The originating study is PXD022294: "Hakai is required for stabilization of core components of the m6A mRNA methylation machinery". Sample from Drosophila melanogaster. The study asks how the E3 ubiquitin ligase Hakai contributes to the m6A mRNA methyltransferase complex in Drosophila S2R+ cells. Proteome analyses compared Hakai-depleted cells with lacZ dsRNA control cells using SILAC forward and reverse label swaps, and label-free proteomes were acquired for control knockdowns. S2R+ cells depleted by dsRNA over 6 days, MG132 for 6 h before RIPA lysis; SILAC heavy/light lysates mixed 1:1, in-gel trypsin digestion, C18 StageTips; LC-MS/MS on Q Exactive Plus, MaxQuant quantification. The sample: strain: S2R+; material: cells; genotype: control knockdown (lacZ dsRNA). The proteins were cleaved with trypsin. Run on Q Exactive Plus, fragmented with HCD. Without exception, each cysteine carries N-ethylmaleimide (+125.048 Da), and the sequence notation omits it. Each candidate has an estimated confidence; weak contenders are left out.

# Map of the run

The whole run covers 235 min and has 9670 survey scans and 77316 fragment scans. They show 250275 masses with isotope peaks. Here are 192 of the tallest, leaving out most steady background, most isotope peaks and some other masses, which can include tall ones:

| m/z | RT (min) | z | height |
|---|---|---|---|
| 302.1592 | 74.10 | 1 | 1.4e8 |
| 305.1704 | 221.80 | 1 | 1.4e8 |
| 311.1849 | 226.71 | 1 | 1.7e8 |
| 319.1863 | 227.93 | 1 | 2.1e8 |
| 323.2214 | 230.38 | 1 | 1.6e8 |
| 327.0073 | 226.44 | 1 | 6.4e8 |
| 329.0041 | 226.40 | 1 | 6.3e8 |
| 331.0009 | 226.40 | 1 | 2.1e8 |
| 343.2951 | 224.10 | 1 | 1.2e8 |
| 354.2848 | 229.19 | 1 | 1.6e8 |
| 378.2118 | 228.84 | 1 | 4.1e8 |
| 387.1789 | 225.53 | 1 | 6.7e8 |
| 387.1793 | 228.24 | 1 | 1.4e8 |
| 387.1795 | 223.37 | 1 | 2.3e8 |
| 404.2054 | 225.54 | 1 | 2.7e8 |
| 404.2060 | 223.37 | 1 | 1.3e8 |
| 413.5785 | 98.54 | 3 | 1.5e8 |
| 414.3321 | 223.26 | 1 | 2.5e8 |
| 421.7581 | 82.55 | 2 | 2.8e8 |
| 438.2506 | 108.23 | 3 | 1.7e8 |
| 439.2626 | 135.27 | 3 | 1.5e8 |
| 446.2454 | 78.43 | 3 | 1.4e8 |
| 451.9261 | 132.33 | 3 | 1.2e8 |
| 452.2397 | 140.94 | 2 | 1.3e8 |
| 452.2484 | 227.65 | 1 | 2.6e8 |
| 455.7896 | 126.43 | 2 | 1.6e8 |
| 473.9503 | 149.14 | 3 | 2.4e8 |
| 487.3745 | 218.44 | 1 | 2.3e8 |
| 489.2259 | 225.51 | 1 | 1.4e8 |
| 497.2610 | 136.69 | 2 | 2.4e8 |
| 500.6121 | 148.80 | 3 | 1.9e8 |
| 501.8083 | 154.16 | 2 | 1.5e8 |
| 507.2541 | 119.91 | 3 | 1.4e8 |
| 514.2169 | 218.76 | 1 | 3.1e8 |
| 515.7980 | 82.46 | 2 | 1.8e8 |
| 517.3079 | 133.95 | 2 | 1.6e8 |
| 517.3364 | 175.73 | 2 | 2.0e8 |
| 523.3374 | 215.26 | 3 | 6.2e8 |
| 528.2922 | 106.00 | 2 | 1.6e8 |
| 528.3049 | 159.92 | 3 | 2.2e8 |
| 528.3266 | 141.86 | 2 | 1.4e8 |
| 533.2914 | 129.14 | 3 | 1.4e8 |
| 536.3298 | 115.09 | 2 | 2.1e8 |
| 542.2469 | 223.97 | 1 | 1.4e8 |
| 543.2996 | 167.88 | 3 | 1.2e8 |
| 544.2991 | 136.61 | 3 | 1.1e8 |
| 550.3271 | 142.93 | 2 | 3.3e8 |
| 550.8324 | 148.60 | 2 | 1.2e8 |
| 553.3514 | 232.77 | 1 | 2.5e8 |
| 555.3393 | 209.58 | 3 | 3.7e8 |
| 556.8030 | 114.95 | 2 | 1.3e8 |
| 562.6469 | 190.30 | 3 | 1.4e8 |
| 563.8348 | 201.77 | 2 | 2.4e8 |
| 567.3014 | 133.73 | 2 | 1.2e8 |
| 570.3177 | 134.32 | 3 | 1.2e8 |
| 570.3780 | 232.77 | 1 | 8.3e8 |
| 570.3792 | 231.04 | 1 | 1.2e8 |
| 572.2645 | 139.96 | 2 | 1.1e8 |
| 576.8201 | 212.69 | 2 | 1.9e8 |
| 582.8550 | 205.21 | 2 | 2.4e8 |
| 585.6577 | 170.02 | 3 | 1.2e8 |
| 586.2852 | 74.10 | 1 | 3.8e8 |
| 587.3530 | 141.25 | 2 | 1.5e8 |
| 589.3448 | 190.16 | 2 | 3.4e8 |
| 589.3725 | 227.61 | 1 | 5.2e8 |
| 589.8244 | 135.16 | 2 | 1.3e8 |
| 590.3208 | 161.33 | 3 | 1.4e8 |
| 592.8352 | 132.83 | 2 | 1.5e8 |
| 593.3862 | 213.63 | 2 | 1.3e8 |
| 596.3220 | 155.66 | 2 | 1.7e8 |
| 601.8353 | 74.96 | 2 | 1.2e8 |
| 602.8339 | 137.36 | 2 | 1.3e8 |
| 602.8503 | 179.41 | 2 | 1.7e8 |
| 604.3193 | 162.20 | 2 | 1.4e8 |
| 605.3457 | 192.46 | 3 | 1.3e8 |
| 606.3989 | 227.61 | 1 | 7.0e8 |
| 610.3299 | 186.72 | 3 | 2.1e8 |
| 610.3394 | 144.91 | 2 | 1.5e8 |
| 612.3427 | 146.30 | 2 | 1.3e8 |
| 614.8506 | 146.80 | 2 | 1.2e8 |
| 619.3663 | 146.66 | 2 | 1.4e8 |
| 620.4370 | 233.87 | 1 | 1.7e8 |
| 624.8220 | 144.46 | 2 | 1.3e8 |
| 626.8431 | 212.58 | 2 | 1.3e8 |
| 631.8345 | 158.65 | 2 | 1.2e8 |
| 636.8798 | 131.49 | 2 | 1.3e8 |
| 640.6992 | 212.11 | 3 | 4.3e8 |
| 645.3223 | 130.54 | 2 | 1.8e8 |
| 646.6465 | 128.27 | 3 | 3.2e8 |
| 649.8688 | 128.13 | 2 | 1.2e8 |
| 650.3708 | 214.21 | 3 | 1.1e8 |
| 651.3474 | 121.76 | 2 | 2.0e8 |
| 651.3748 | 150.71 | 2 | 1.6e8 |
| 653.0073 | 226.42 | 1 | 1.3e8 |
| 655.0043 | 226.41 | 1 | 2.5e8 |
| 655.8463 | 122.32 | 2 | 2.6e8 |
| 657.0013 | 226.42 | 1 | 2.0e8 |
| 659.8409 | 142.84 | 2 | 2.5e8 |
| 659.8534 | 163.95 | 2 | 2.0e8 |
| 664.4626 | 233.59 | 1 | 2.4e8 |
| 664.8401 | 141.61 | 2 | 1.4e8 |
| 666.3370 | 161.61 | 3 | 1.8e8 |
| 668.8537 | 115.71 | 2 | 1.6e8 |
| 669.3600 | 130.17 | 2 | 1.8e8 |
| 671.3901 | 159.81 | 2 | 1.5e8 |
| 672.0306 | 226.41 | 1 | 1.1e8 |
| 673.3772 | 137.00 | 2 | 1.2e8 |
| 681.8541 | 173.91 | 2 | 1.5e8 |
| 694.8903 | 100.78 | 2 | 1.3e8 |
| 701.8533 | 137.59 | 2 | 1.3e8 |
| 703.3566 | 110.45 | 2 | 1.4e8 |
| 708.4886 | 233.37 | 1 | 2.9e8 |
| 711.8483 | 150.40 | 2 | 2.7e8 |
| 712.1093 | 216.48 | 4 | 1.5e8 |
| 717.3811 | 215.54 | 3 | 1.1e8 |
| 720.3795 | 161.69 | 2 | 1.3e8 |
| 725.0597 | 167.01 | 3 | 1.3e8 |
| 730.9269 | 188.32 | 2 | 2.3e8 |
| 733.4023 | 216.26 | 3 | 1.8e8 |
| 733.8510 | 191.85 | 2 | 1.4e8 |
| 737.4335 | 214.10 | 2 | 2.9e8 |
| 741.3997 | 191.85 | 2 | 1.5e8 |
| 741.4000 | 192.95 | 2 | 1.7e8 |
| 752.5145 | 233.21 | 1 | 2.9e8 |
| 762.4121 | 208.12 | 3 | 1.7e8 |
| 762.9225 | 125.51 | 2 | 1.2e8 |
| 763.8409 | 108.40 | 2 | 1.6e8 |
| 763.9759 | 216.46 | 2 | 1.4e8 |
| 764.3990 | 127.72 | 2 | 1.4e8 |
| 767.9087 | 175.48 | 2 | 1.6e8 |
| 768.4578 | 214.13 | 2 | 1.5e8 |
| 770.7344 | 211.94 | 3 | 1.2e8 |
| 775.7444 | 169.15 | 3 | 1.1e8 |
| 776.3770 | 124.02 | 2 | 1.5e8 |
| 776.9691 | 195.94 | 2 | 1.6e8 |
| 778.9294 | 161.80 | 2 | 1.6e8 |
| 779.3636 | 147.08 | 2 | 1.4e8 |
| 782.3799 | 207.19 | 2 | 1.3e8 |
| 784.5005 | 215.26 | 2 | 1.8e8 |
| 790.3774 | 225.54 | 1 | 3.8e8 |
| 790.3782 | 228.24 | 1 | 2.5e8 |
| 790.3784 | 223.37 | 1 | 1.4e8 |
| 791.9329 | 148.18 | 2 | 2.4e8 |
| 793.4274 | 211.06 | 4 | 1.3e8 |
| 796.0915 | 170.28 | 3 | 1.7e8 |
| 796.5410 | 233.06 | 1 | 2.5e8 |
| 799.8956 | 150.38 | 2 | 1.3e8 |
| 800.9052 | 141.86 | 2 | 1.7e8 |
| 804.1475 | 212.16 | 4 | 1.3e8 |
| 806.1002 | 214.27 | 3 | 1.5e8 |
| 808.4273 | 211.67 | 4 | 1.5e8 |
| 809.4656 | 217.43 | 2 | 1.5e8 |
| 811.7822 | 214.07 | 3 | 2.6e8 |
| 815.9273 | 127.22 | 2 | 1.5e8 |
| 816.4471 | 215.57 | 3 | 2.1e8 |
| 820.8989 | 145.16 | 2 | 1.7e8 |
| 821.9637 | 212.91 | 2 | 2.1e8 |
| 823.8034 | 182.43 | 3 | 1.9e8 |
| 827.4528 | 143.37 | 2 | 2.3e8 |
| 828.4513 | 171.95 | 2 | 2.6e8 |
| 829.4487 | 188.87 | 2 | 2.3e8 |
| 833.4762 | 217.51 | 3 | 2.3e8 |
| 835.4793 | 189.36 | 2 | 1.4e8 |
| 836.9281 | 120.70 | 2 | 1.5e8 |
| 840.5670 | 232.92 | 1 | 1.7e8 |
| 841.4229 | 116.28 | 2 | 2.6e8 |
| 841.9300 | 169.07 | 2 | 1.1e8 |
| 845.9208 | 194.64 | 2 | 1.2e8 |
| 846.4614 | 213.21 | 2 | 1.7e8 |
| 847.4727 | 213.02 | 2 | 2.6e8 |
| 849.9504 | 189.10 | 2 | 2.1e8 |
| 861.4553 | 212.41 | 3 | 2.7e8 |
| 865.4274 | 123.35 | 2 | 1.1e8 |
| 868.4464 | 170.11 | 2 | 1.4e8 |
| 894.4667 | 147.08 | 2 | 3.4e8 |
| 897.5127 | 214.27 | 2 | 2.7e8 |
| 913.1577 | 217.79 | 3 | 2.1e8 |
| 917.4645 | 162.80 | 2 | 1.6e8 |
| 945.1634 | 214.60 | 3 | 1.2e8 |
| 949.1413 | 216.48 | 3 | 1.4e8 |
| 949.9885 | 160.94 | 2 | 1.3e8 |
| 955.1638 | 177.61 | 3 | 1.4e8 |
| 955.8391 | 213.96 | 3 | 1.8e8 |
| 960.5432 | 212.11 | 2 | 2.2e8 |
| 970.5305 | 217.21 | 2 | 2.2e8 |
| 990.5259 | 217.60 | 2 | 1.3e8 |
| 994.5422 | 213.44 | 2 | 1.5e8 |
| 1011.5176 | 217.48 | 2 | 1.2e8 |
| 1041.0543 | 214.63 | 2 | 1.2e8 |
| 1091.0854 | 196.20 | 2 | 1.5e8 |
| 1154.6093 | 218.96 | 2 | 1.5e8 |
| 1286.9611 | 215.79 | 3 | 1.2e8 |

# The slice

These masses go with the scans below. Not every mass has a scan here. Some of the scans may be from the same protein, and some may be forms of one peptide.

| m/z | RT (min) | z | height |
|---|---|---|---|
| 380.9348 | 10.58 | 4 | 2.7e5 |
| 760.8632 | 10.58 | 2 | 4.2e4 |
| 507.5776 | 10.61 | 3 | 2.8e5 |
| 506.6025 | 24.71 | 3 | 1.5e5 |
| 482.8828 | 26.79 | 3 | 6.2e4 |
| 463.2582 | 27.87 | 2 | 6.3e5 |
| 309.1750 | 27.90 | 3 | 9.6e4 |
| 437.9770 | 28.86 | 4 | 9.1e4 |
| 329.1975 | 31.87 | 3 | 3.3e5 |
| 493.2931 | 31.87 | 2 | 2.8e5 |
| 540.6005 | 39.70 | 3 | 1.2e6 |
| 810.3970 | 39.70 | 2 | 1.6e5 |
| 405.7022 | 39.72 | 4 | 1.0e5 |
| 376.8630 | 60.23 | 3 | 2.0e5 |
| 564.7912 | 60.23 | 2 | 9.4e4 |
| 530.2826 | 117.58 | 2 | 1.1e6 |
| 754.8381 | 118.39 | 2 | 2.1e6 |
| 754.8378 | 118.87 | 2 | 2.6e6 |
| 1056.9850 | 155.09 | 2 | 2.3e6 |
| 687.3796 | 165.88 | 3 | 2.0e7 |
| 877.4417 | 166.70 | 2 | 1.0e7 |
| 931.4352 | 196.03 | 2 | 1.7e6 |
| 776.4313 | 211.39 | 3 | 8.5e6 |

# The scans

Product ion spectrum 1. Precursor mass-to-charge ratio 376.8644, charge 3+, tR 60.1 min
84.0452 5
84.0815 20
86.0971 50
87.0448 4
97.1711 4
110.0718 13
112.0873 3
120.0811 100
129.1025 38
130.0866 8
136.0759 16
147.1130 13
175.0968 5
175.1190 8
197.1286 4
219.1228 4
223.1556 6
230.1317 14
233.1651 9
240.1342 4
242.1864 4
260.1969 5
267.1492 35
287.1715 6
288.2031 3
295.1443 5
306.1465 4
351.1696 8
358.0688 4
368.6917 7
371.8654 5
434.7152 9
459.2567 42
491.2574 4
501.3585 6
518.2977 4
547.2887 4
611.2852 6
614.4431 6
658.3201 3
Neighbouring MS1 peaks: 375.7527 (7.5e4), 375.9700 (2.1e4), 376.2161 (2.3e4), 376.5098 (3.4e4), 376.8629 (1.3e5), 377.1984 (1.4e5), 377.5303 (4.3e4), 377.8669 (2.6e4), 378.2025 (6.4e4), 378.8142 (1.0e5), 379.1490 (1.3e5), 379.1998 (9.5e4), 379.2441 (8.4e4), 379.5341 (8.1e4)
What each peak is: 147.1130 (y1+ +K); 351.1696 (y3+ +GM(ox)); 611.2852 (y5+ +PY); 306.1465 (y5++); 434.7152 (y7++ +KE); 491.2574 (y8++ +L); 518.2977 (b4+); 129.1025 (y1-H2O+); 130.0866 (y1-NH3+); 287.1715 (y3-CH4SO+); 547.2887 (y5-CH4SO+); 459.2567 (y8-CH4SO++); 233.1651 (a2+); 242.1864 (internal LK); 84.0452 (Imm-E-H2O); 84.0815 (Imm-K-NH3); 86.0971 (Imm-L/I); 120.0811 (Imm-F); 136.0759 (Imm-Y)
What it could be:
1. FLKEPYGM(ox)K [very high, 99%]
Protein: ATP-dependent chromatin assembly factor large subunit (Acf, Q9V9T4)

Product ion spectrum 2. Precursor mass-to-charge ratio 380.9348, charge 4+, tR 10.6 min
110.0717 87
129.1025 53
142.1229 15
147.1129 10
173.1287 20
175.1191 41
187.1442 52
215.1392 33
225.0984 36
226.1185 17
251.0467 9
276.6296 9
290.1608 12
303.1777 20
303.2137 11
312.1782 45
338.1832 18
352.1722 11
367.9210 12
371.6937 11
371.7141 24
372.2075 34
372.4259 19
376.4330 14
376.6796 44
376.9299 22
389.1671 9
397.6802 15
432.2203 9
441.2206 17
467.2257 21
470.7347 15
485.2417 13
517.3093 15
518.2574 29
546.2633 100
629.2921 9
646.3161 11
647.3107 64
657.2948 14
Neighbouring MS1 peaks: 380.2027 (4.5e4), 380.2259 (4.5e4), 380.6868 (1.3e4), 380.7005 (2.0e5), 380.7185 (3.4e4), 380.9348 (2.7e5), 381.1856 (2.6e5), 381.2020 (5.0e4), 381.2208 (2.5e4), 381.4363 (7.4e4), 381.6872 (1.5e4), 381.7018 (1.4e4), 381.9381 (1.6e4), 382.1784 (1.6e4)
What each peak is: 175.1191 (y1+ +R); 312.1782 (y2+ +H); 441.2206 (y3+ +E); 470.7347 (y7++); 352.1722 (y8+++ +N); 225.0984 (b2+ +HS); 338.1832 (b3+ +L); 467.2257 (b4+ +E); 276.6296 (y4-NH3++); 397.6802 (y6-H2O++); 376.4330 (prec-H2O++++); 376.6796 (prec-NH3++++); 110.0717 (Imm-H); 376.9299 (prec-NH3++++ 13C)
What it could be:
1. HSLENKENQEHR [very high, 99%]
Protein: ATP-dependent chromatin assembly factor large subunit (Acf, Q9V9T4)

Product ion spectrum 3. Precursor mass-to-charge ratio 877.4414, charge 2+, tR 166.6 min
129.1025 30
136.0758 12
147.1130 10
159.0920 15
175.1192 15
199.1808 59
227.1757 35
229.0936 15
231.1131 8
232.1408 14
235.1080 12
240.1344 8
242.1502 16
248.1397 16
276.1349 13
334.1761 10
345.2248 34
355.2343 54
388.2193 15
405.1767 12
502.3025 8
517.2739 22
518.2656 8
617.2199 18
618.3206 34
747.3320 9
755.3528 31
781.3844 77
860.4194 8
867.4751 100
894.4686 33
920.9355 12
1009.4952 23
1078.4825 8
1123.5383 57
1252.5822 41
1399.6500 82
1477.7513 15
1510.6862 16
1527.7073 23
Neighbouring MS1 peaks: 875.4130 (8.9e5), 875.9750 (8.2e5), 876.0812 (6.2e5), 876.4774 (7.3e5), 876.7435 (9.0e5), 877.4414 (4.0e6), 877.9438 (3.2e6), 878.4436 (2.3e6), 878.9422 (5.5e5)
What each peak is: 175.1192 (y1+ +R); 232.1408 (y2+ +G); 345.2248 (y3+ +L); 517.2739 (y5+ +GD); 618.3206 (y6+ +T); 781.3844 (y7+ +Y); 894.4686 (y8+ +I); 1009.4952 (y9+ +D); 1123.5383 (y10+ +N); 1252.5822 (y11+ +E); 1399.6500 (y12+ +F); 1527.7073 (y13+ +Q); 227.1757 (b2+ +II); 355.2343 (b3+ +Q); 502.3025 (b4+ +F); 860.4194 (b7+ +END); 1510.6862 (y13-NH3+); 755.3528 (y13-H2O++); 199.1808 (a2+); 242.1502 (internal IQ); 248.1397 (internal QF-CO); 276.1349 (internal QF); 405.1767 (internal QFE); 136.0758 (Imm-Y)
What it could be:
1. IIQFENDIYTGDLGR [very high, 99%]
Protein: ATP-dependent chromatin assembly factor large subunit (Acf, Q9V9T4)

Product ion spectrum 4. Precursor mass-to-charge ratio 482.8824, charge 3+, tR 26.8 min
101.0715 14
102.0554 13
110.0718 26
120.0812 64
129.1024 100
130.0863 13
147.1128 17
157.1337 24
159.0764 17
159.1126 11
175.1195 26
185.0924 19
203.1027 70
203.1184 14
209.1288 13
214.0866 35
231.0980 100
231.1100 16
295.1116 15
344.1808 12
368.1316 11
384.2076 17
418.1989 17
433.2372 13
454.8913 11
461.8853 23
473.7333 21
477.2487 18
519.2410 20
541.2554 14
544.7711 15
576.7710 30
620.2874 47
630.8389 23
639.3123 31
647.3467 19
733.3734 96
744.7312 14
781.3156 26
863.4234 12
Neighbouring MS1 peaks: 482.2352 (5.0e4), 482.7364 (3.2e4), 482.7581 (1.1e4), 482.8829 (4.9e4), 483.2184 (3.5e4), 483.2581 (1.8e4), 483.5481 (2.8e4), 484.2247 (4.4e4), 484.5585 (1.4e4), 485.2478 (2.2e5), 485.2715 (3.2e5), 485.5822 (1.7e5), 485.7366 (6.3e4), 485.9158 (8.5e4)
What each peak is: 147.1128 (y1+ +K); 209.1288 (y3++ +NR); 647.3467 (y5+ +ET); 863.4234 (y7+ +ES); 541.2554 (y9++ +AM(ox)); 576.7710 (y10++ +A); 295.1116 (b2+ +FM(ox)); 129.1024 (y1-H2O+); 130.0863 (y1-NH3+); 544.7711 (y10-CH4SO++); 102.0554 (Imm-E); 120.0812 (Imm-F)
What it could be:
1. FM(ox)AAM(ox)ESETNRK [moderate, 75%]
Protein: ATP-dependent chromatin assembly factor large subunit (Acf, Q9V9T4), if the peptide is right

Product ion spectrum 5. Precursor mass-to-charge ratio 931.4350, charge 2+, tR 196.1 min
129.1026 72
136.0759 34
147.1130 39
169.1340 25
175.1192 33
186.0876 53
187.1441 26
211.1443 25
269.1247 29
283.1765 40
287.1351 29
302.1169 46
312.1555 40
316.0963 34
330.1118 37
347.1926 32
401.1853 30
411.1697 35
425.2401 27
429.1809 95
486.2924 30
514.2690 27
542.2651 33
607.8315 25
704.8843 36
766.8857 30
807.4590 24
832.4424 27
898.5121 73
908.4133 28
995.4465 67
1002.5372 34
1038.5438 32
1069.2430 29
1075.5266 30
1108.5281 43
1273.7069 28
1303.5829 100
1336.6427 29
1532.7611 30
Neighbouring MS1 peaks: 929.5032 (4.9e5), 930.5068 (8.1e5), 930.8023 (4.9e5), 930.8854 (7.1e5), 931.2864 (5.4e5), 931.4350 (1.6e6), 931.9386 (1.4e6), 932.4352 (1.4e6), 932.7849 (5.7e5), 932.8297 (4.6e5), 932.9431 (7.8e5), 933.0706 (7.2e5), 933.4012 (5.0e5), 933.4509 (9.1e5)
What each peak is: 175.1192 (y1+ +R); 908.4133 (y7+); 995.4465 (y8+ +S); 1108.5281 (y9+ +L); 1336.6427 (y11+ +DL); 1532.7611 (y13+ +PV); 766.8857 (y13++); 330.1118 (b2+ +TC); 302.1169 (a2+); 312.1555 (internal PVD); 425.2401 (internal PVDL)
What it could be:
1. TCPVDLLSLENETM(ox)R [high, 90%]
Protein: ATP-dependent chromatin assembly factor large subunit (Acf, Q9V9T4)

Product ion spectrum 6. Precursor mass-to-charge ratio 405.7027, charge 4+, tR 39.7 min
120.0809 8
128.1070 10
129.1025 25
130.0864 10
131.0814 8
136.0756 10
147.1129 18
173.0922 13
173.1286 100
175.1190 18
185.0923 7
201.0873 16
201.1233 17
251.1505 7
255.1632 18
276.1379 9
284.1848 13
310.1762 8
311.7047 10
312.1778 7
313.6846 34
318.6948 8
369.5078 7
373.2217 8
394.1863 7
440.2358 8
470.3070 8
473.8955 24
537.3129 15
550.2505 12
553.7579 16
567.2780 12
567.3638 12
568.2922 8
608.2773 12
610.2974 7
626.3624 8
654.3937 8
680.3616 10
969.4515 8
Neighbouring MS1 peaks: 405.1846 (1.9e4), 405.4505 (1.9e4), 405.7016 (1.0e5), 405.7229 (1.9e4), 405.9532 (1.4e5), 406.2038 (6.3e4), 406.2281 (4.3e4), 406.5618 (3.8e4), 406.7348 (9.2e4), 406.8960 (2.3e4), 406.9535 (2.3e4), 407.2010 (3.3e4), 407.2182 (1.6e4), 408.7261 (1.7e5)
What each peak is: 175.1190 (y1+ +R); 312.1778 (y2+ +H); 440.2358 (y3+ +Q); 568.2922 (y4+ +Q); 969.4515 (y8+); 553.7579 (y9++ +H); 369.5078 (y9+++); 610.2974 (y10++ +L); 473.8955 (y12+++ +AE); 201.1233 (b2+ +SI); 276.1379 (y4-NH3++); 173.1286 (a2+); 173.0922 (internal AE-CO); 201.0873 (internal AE); 251.1505 (internal LH); 394.1863 (internal QQH)
What it could be:
1. SIAELHAQSDQQHR [very high, 99%]
Protein: ATP-dependent chromatin assembly factor large subunit (Acf, Q9V9T4)

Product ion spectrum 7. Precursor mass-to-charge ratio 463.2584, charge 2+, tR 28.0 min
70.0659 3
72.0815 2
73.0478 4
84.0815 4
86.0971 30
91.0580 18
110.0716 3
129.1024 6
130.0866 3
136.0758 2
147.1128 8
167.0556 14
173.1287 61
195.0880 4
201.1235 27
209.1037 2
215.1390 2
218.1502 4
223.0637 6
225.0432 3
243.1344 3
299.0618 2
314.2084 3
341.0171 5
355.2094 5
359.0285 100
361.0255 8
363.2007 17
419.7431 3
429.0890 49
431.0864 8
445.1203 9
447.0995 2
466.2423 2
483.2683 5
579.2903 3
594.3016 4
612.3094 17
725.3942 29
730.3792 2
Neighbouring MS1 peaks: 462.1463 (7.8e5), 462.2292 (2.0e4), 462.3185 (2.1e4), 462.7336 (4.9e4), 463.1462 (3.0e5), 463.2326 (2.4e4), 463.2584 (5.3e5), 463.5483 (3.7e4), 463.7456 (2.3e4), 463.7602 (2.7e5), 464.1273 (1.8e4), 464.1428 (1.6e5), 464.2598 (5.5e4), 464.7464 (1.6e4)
What each peak is: 147.1128 (y1+ +K); 218.1502 (y2+ +A); 355.2094 (y3+ +H); 483.2683 (y4+ +Q); 612.3094 (y5+ +E); 725.3942 (y6+ +I); 363.2007 (y6++); 419.7431 (y7++ +L); 201.1235 (b2+ +SL); 314.2084 (b3+ +I); 129.1024 (y1-H2O+); 130.0866 (y1-NH3+); 466.2423 (y4-NH3+); 594.3016 (y5-H2O+); 173.1287 (a2+); 209.1037 (internal HA); 215.1390 (internal IE-CO); 243.1344 (internal IE); 84.0815 (Imm-K-NH3); 86.0971 (Imm-L/I); 110.0716 (Imm-H)
What it could be:
1. SLIEQHAK [very high, 99%]
Protein: ATP-dependent chromatin assembly factor large subunit (Acf, Q9V9T4)

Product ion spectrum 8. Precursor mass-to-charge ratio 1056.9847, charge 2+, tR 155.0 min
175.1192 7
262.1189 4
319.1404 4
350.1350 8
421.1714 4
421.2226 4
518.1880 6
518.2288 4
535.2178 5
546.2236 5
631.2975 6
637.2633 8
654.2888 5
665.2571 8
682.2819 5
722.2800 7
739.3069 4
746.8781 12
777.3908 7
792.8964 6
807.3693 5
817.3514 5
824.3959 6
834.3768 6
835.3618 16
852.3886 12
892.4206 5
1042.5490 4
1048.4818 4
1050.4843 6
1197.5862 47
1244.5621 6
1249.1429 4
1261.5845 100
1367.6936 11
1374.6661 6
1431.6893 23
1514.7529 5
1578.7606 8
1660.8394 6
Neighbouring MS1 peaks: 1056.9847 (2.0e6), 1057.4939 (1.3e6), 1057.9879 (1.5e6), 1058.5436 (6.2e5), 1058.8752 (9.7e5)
What each peak is: 175.1192 (y1+ +R); 421.2226 (y3+ +VM(ox)); 777.3908 (y6+ +LNE); 892.4206 (y7+ +D); 1050.4843 (y9+ +GT); 1261.5845 (y11+ +PN); 631.2975 (y11++); 1374.6661 (y12+ +L); 1431.6893 (y13+ +G); 1578.7606 (y14+ +F); 350.1350 (b3+ +YGE); 421.1714 (b4+ +A); 535.2178 (b5+ +N); 682.2819 (b6+ +F); 739.3069 (b7+ +G); 852.3886 (b8+ +L); 1197.5862 (y11-CH4SO+); 1244.5621 (y11-NH3+); 1367.6936 (y13-CH4SO+); 1514.7529 (y14-CH4SO+); 518.1880 (b5-NH3+); 665.2571 (b6-NH3+); 722.2800 (b7-NH3+); 834.3768 (b8-H2O+); 835.3618 (b8-NH3+); 654.2888 (a6+); 824.3959 (a8+); 1048.4818 (prec-NH3++); 262.1189 (internal NF); 319.1404 (internal NFG)
What it could be:
1. YGEANFGLPNGTDLNEVM(ox)R [very high, 99%]
Protein: ATP-dependent chromatin assembly factor large subunit (Acf, Q9V9T4)

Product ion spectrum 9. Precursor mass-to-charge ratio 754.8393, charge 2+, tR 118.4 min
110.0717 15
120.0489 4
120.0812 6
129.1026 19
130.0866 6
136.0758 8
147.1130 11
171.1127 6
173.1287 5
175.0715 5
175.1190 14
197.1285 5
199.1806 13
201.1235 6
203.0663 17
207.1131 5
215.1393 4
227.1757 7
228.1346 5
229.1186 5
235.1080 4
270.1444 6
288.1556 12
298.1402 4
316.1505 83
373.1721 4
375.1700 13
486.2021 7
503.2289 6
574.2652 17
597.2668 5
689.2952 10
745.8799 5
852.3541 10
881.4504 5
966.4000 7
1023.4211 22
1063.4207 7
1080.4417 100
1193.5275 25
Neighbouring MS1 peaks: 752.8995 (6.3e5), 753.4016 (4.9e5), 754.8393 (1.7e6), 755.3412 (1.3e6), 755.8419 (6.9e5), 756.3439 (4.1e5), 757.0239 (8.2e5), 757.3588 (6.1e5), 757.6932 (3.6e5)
What each peak is: 147.1130 (y1+ +K); 375.1700 (y2+ +C); 503.2289 (y3+ +Q); 574.2652 (y4+ +A); 689.2952 (y5+ +D); 852.3541 (y6+ +Y); 966.4000 (y7+ +N); 1023.4211 (y8+ +G); 1080.4417 (y9+ +G); 1193.5275 (y10+ +L); 597.2668 (y10++); 203.0663 (b2+ +SD); 316.1505 (b3+ +L); 129.1026 (y1-H2O+); 130.0866 (y1-NH3+); 486.2021 (y3-NH3+); 1063.4207 (y9-NH3+); 298.1402 (b3-H2O+); 175.0715 (a2+); 288.1556 (a3+); 171.1127 (internal LG); 199.1806 (internal LL-CO); 201.1235 (internal DL-CO); 227.1757 (internal LL); 228.1346 (internal LGG); 229.1186 (internal DL); 136.0758 (Imm-Y)
What it could be:
1. SDLLGGNYDAQCK [very high, 99%]
Protein: ATP-dependent chromatin assembly factor large subunit (Acf, Q9V9T4)

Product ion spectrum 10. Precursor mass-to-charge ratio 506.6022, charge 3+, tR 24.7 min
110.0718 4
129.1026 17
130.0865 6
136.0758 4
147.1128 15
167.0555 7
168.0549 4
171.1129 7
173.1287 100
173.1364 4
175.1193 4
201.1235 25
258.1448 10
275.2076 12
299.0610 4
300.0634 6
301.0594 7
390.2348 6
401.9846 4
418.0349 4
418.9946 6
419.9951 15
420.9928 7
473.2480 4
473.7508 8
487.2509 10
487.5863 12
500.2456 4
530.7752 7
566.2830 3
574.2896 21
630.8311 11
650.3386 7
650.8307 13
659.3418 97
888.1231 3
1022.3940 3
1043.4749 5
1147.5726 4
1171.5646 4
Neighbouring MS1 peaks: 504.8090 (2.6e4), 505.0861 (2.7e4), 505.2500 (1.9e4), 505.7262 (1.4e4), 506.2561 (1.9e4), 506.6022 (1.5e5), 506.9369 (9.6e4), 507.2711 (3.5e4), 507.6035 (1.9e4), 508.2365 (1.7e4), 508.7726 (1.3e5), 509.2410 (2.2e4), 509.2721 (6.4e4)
What each peak is: 147.1128 (y1+ +K); 275.2076 (y2+ +K); 390.2348 (y3+ +D); 473.7508 (y8++); 530.7752 (y9++ +N); 1147.5726 (y10+ +S); 574.2896 (y10++); 630.8311 (y11++ +L); 659.3418 (y12++ +G); 201.1235 (b2+ +SL); 258.1448 (b3+ +G); 129.1026 (y1-H2O+); 130.0865 (y1-NH3+); 650.3386 (y12-H2O++); 650.8307 (y12-NH3++); 173.1287 (a2+); 171.1129 (internal LG); 500.2456 (internal QNEK)
What it could be:
1. SLGLSNGQNEKDKK [very high, 99%]
Protein: ATP-dependent chromatin assembly factor large subunit (Acf, Q9V9T4)

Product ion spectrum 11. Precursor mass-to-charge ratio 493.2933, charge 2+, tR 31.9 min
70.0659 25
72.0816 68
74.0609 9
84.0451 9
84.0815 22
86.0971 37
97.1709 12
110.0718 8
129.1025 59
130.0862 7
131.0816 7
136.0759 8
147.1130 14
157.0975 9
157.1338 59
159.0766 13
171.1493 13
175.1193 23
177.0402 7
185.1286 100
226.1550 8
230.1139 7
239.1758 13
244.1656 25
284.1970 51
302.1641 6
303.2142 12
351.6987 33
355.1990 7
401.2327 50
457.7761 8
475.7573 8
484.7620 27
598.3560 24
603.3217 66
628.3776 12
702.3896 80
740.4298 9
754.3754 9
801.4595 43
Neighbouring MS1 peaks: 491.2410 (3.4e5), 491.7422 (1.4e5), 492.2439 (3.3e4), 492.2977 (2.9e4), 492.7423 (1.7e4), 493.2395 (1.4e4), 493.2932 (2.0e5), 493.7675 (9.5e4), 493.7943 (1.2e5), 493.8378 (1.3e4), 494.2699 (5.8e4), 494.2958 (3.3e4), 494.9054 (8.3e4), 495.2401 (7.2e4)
What each peak is: 175.1193 (y1+ +R); 303.2142 (y2+ +K); 603.3217 (y5+ +GEN); 302.1641 (y5++); 702.3896 (y6+ +V); 351.6987 (y6++); 801.4595 (y7+ +V); 401.2327 (y7++); 457.7761 (y8++ +L); 185.1286 (b2+ +AL); 284.1970 (b3+ +V); 157.1338 (a2+); 129.1025 (internal VG-CO); 157.0975 (internal VG); 72.0816 (Imm-V); 84.0451 (Imm-E-H2O); 84.0815 (Imm-K-NH3); 86.0971 (Imm-L/I)
What it could be:
1. ALVVGENKR [very high, 99%]
Protein: ATP-dependent chromatin assembly factor large subunit (Acf, Q9V9T4)

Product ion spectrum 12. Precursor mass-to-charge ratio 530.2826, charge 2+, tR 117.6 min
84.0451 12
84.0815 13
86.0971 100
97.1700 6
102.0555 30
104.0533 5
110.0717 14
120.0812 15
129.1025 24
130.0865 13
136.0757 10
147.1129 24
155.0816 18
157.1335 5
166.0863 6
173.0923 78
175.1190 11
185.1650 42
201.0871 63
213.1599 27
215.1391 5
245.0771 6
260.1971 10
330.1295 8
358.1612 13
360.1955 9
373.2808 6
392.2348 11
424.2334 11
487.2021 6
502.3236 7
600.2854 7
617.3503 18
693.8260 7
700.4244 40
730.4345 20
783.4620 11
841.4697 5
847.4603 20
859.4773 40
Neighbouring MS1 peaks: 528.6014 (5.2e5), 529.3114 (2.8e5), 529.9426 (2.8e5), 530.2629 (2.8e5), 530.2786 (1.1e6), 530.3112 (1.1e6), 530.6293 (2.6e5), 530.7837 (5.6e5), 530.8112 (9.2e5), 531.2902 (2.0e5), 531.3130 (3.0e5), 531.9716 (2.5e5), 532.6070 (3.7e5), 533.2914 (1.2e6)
What each peak is: 147.1129 (y1+ +K); 260.1971 (y2+ +I); 373.2808 (y3+ +L); 502.3236 (y4+ +E); 617.3503 (y5+ +D); 730.4345 (y6+ +I); 859.4773 (y7+ +E); 201.0871 (b2+ +AE); 330.1295 (b3+ +E); 129.1025 (y1-H2O+); 130.0865 (y1-NH3+); 841.4697 (y7-H2O+); 173.0923 (a2+); 245.0771 (internal DE); 358.1612 (internal EID); 487.2021 (internal EEID); 84.0451 (Imm-E-H2O); 84.0815 (Imm-K-NH3); 86.0971 (Imm-L/I); 102.0555 (Imm-E)
What it could be:
1. AEEIDELIK [very high, 99%]
Protein: ATP-dependent chromatin assembly factor large subunit (Acf, Q9V9T4)

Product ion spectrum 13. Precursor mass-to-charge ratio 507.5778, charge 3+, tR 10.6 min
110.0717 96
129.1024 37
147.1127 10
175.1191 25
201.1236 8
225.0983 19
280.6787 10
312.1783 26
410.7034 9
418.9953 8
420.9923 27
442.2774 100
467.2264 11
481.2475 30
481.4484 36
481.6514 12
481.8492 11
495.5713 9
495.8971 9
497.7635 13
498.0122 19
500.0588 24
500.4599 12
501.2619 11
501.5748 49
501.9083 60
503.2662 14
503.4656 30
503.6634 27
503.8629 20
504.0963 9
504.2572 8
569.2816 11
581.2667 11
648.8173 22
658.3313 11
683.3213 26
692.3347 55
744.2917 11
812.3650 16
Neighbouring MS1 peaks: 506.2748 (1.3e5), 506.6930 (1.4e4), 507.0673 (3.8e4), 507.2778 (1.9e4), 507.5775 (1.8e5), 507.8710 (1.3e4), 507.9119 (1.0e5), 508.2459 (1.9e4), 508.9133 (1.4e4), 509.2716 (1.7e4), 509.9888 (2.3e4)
Same neutral mass as scan 2, at another charge and at about the same time. Shared peaks include scan 2's b2+, b4+, y1+ and y2+.
What each peak is: 175.1191 (y1+ +R); 312.1783 (y2+ +H); 569.2816 (y4+ +QE); 683.3213 (y5+ +N); 812.3650 (y6+ +E); 648.8173 (y10++); 692.3347 (y11++ +S); 225.0983 (b2+ +HS); 467.2264 (b4+ +LE); 581.2667 (b5+ +N); 410.7034 (b7-H2O++); 501.5748 (prec-H2O+++); 501.9083 (prec-NH3+++); 201.1236 (internal SL); 110.0717 (Imm-H)
What it could be:
1. HSLENKENQEHR [very high, 99%]
Protein: ATP-dependent chromatin assembly factor large subunit (Acf, Q9V9T4)

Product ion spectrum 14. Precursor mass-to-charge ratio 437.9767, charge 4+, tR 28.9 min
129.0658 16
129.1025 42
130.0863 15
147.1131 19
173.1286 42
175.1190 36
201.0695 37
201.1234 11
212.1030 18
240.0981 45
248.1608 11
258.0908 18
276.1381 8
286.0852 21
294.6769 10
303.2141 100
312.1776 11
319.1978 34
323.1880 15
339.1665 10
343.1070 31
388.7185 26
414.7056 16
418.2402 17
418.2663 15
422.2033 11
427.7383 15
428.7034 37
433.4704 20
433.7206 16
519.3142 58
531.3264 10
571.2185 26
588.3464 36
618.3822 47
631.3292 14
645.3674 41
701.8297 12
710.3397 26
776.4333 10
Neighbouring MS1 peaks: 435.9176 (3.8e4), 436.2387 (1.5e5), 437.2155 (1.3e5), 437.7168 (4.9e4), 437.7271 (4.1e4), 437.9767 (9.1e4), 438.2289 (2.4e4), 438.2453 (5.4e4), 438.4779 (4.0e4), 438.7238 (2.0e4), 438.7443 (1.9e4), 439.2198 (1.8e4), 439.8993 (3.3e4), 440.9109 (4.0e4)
What each peak is: none made
What it could be: unknown

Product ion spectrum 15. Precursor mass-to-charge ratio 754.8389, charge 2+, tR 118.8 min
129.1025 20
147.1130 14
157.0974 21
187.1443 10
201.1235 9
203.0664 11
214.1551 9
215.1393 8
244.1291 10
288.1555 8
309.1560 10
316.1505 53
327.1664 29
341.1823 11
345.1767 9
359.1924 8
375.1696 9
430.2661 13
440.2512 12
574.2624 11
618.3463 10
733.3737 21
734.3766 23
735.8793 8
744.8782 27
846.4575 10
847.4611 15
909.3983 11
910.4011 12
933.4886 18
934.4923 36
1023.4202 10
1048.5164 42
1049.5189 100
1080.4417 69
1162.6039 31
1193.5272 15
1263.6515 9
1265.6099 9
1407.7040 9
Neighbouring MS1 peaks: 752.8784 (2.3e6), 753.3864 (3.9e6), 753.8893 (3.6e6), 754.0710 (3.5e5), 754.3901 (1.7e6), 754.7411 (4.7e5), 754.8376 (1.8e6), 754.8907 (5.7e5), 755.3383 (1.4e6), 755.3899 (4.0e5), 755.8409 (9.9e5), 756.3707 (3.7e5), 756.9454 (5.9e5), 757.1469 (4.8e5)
The same precursor as scan 9 and at about the same time. Shared peaks include scan 9's b2+, b3+, y1+, y2+, y4+, y8+, y9+ and y10+.
What each peak is: 147.1130 (y1+ +K); 375.1696 (y2+ +C); 574.2624 (y4+ +AQ); 1023.4202 (y8+); 1080.4417 (y9+ +G); 1193.5272 (y10+ +L); 203.0664 (b2+ +SD); 316.1505 (b3+ +L); 129.1025 (y1-H2O+); 288.1555 (a3+)
What it could be:
1. SDLLGGNYDAQCK [very high, 99%]
Protein: ATP-dependent chromatin assembly factor large subunit (Acf, Q9V9T4)
Probably co-isolated: VGSTIDSIDASEALK (2+, m/z 753.38): 157.0974 (b2+); 244.1291 (b3+); 345.1767 (b4+); 618.3463 (y6+); 733.3737 (y7+); 846.4575 (y8+); 933.4886 (y9+); 1048.5164 (y10+)

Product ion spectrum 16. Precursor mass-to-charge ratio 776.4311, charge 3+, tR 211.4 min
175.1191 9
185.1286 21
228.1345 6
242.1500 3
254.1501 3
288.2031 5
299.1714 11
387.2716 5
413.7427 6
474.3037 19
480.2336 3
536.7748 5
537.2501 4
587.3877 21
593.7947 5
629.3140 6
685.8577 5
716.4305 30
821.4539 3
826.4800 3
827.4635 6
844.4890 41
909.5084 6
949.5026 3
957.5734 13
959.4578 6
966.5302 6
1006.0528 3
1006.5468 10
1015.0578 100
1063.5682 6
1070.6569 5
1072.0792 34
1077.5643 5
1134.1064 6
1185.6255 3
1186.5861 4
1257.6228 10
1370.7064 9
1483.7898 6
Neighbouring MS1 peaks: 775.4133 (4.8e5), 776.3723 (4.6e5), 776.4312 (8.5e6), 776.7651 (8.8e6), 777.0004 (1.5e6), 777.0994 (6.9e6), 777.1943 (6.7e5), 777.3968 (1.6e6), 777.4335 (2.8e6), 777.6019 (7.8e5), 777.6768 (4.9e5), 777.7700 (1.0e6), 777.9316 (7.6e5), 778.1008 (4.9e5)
What each peak is: 175.1191 (y1+ +R); 288.2031 (y2+ +L); 387.2716 (y3+ +V); 474.3037 (y4+ +S); 587.3877 (y5+ +L); 716.4305 (y6+ +E); 844.4890 (y7+ +Q); 957.5734 (y8+ +L); 1070.6569 (y9+ +L); 909.5084 (y15++); 966.5302 (y16++ +N); 1015.0578 (y17++ +P); 1072.0792 (y18++ +N); 185.1286 (b2+ +AL); 299.1714 (b3+ +N); 1257.6228 (b11+); 629.3140 (b11++); 1370.7064 (b12+ +L); 685.8577 (b12++); 1483.7898 (b13+ +L); 826.4800 (y7-H2O+); 827.4635 (y7-NH3+); 413.7427 (y7-H2O++); 1006.0528 (y17-H2O++); 1006.5468 (y17-NH3++); 1063.5682 (y18-NH3++); 228.1345 (internal LN); 242.1500 (internal LQ)
What it could be:
1. ALNPNGLREYELLQELSVLR [very high, 99%]
Protein: ATP-dependent chromatin assembly factor large subunit (Acf, Q9V9T4)

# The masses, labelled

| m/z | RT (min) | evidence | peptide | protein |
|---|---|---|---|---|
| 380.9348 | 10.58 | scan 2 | HSLENKENQEHR | Acf |
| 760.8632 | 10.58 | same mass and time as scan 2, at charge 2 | HSLENKENQEHR | Acf |
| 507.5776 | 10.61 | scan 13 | HSLENKENQEHR | Acf |
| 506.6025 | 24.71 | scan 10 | SLGLSNGQNEKDKK | Acf |
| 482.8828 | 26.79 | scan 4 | FM(ox)AAM(ox)ESETNRK (uncertain) | Acf, if the peptide is right |
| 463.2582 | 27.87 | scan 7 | SLIEQHAK | Acf |
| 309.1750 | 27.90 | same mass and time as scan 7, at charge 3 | SLIEQHAK | Acf |
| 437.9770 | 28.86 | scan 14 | unlabelled | - |
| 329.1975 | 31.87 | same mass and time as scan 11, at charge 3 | ALVVGENKR | Acf |
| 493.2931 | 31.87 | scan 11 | ALVVGENKR | Acf |
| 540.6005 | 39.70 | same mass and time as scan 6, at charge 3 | SIAELHAQSDQQHR | Acf |
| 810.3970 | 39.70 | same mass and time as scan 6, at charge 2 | SIAELHAQSDQQHR | Acf |
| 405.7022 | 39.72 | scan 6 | SIAELHAQSDQQHR | Acf |
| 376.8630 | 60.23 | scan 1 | FLKEPYGM(ox)K | Acf |
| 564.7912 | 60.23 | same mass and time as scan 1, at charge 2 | FLKEPYGM(ox)K | Acf |
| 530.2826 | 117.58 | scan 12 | AEEIDELIK | Acf |
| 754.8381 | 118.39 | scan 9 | SDLLGGNYDAQCK | Acf |
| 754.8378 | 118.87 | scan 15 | SDLLGGNYDAQCK | Acf |
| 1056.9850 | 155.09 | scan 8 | YGEANFGLPNGTDLNEVM(ox)R | Acf |
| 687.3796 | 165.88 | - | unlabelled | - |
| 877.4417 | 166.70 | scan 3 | IIQFENDIYTGDLGR | Acf |
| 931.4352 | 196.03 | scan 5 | TCPVDLLSLENETM(ox)R | Acf |
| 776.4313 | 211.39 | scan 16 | ALNPNGLREYELLQELSVLR | Acf |

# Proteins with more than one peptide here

- Scans 1, 2, 3, 5, 6, 7, 8, 9, 10, 11, 12, 13, 15 and 16: 12 peptides of ATP-dependent chromatin assembly factor large subunit (Acf, Q9V9T4). These scans cover residues 563-571, 608-621, 718-729, 781-832, 847-865, 872-886, 897-909, 1002-1010 and 1112-1125 of its 1476 residues. Scan 4 may belong here too.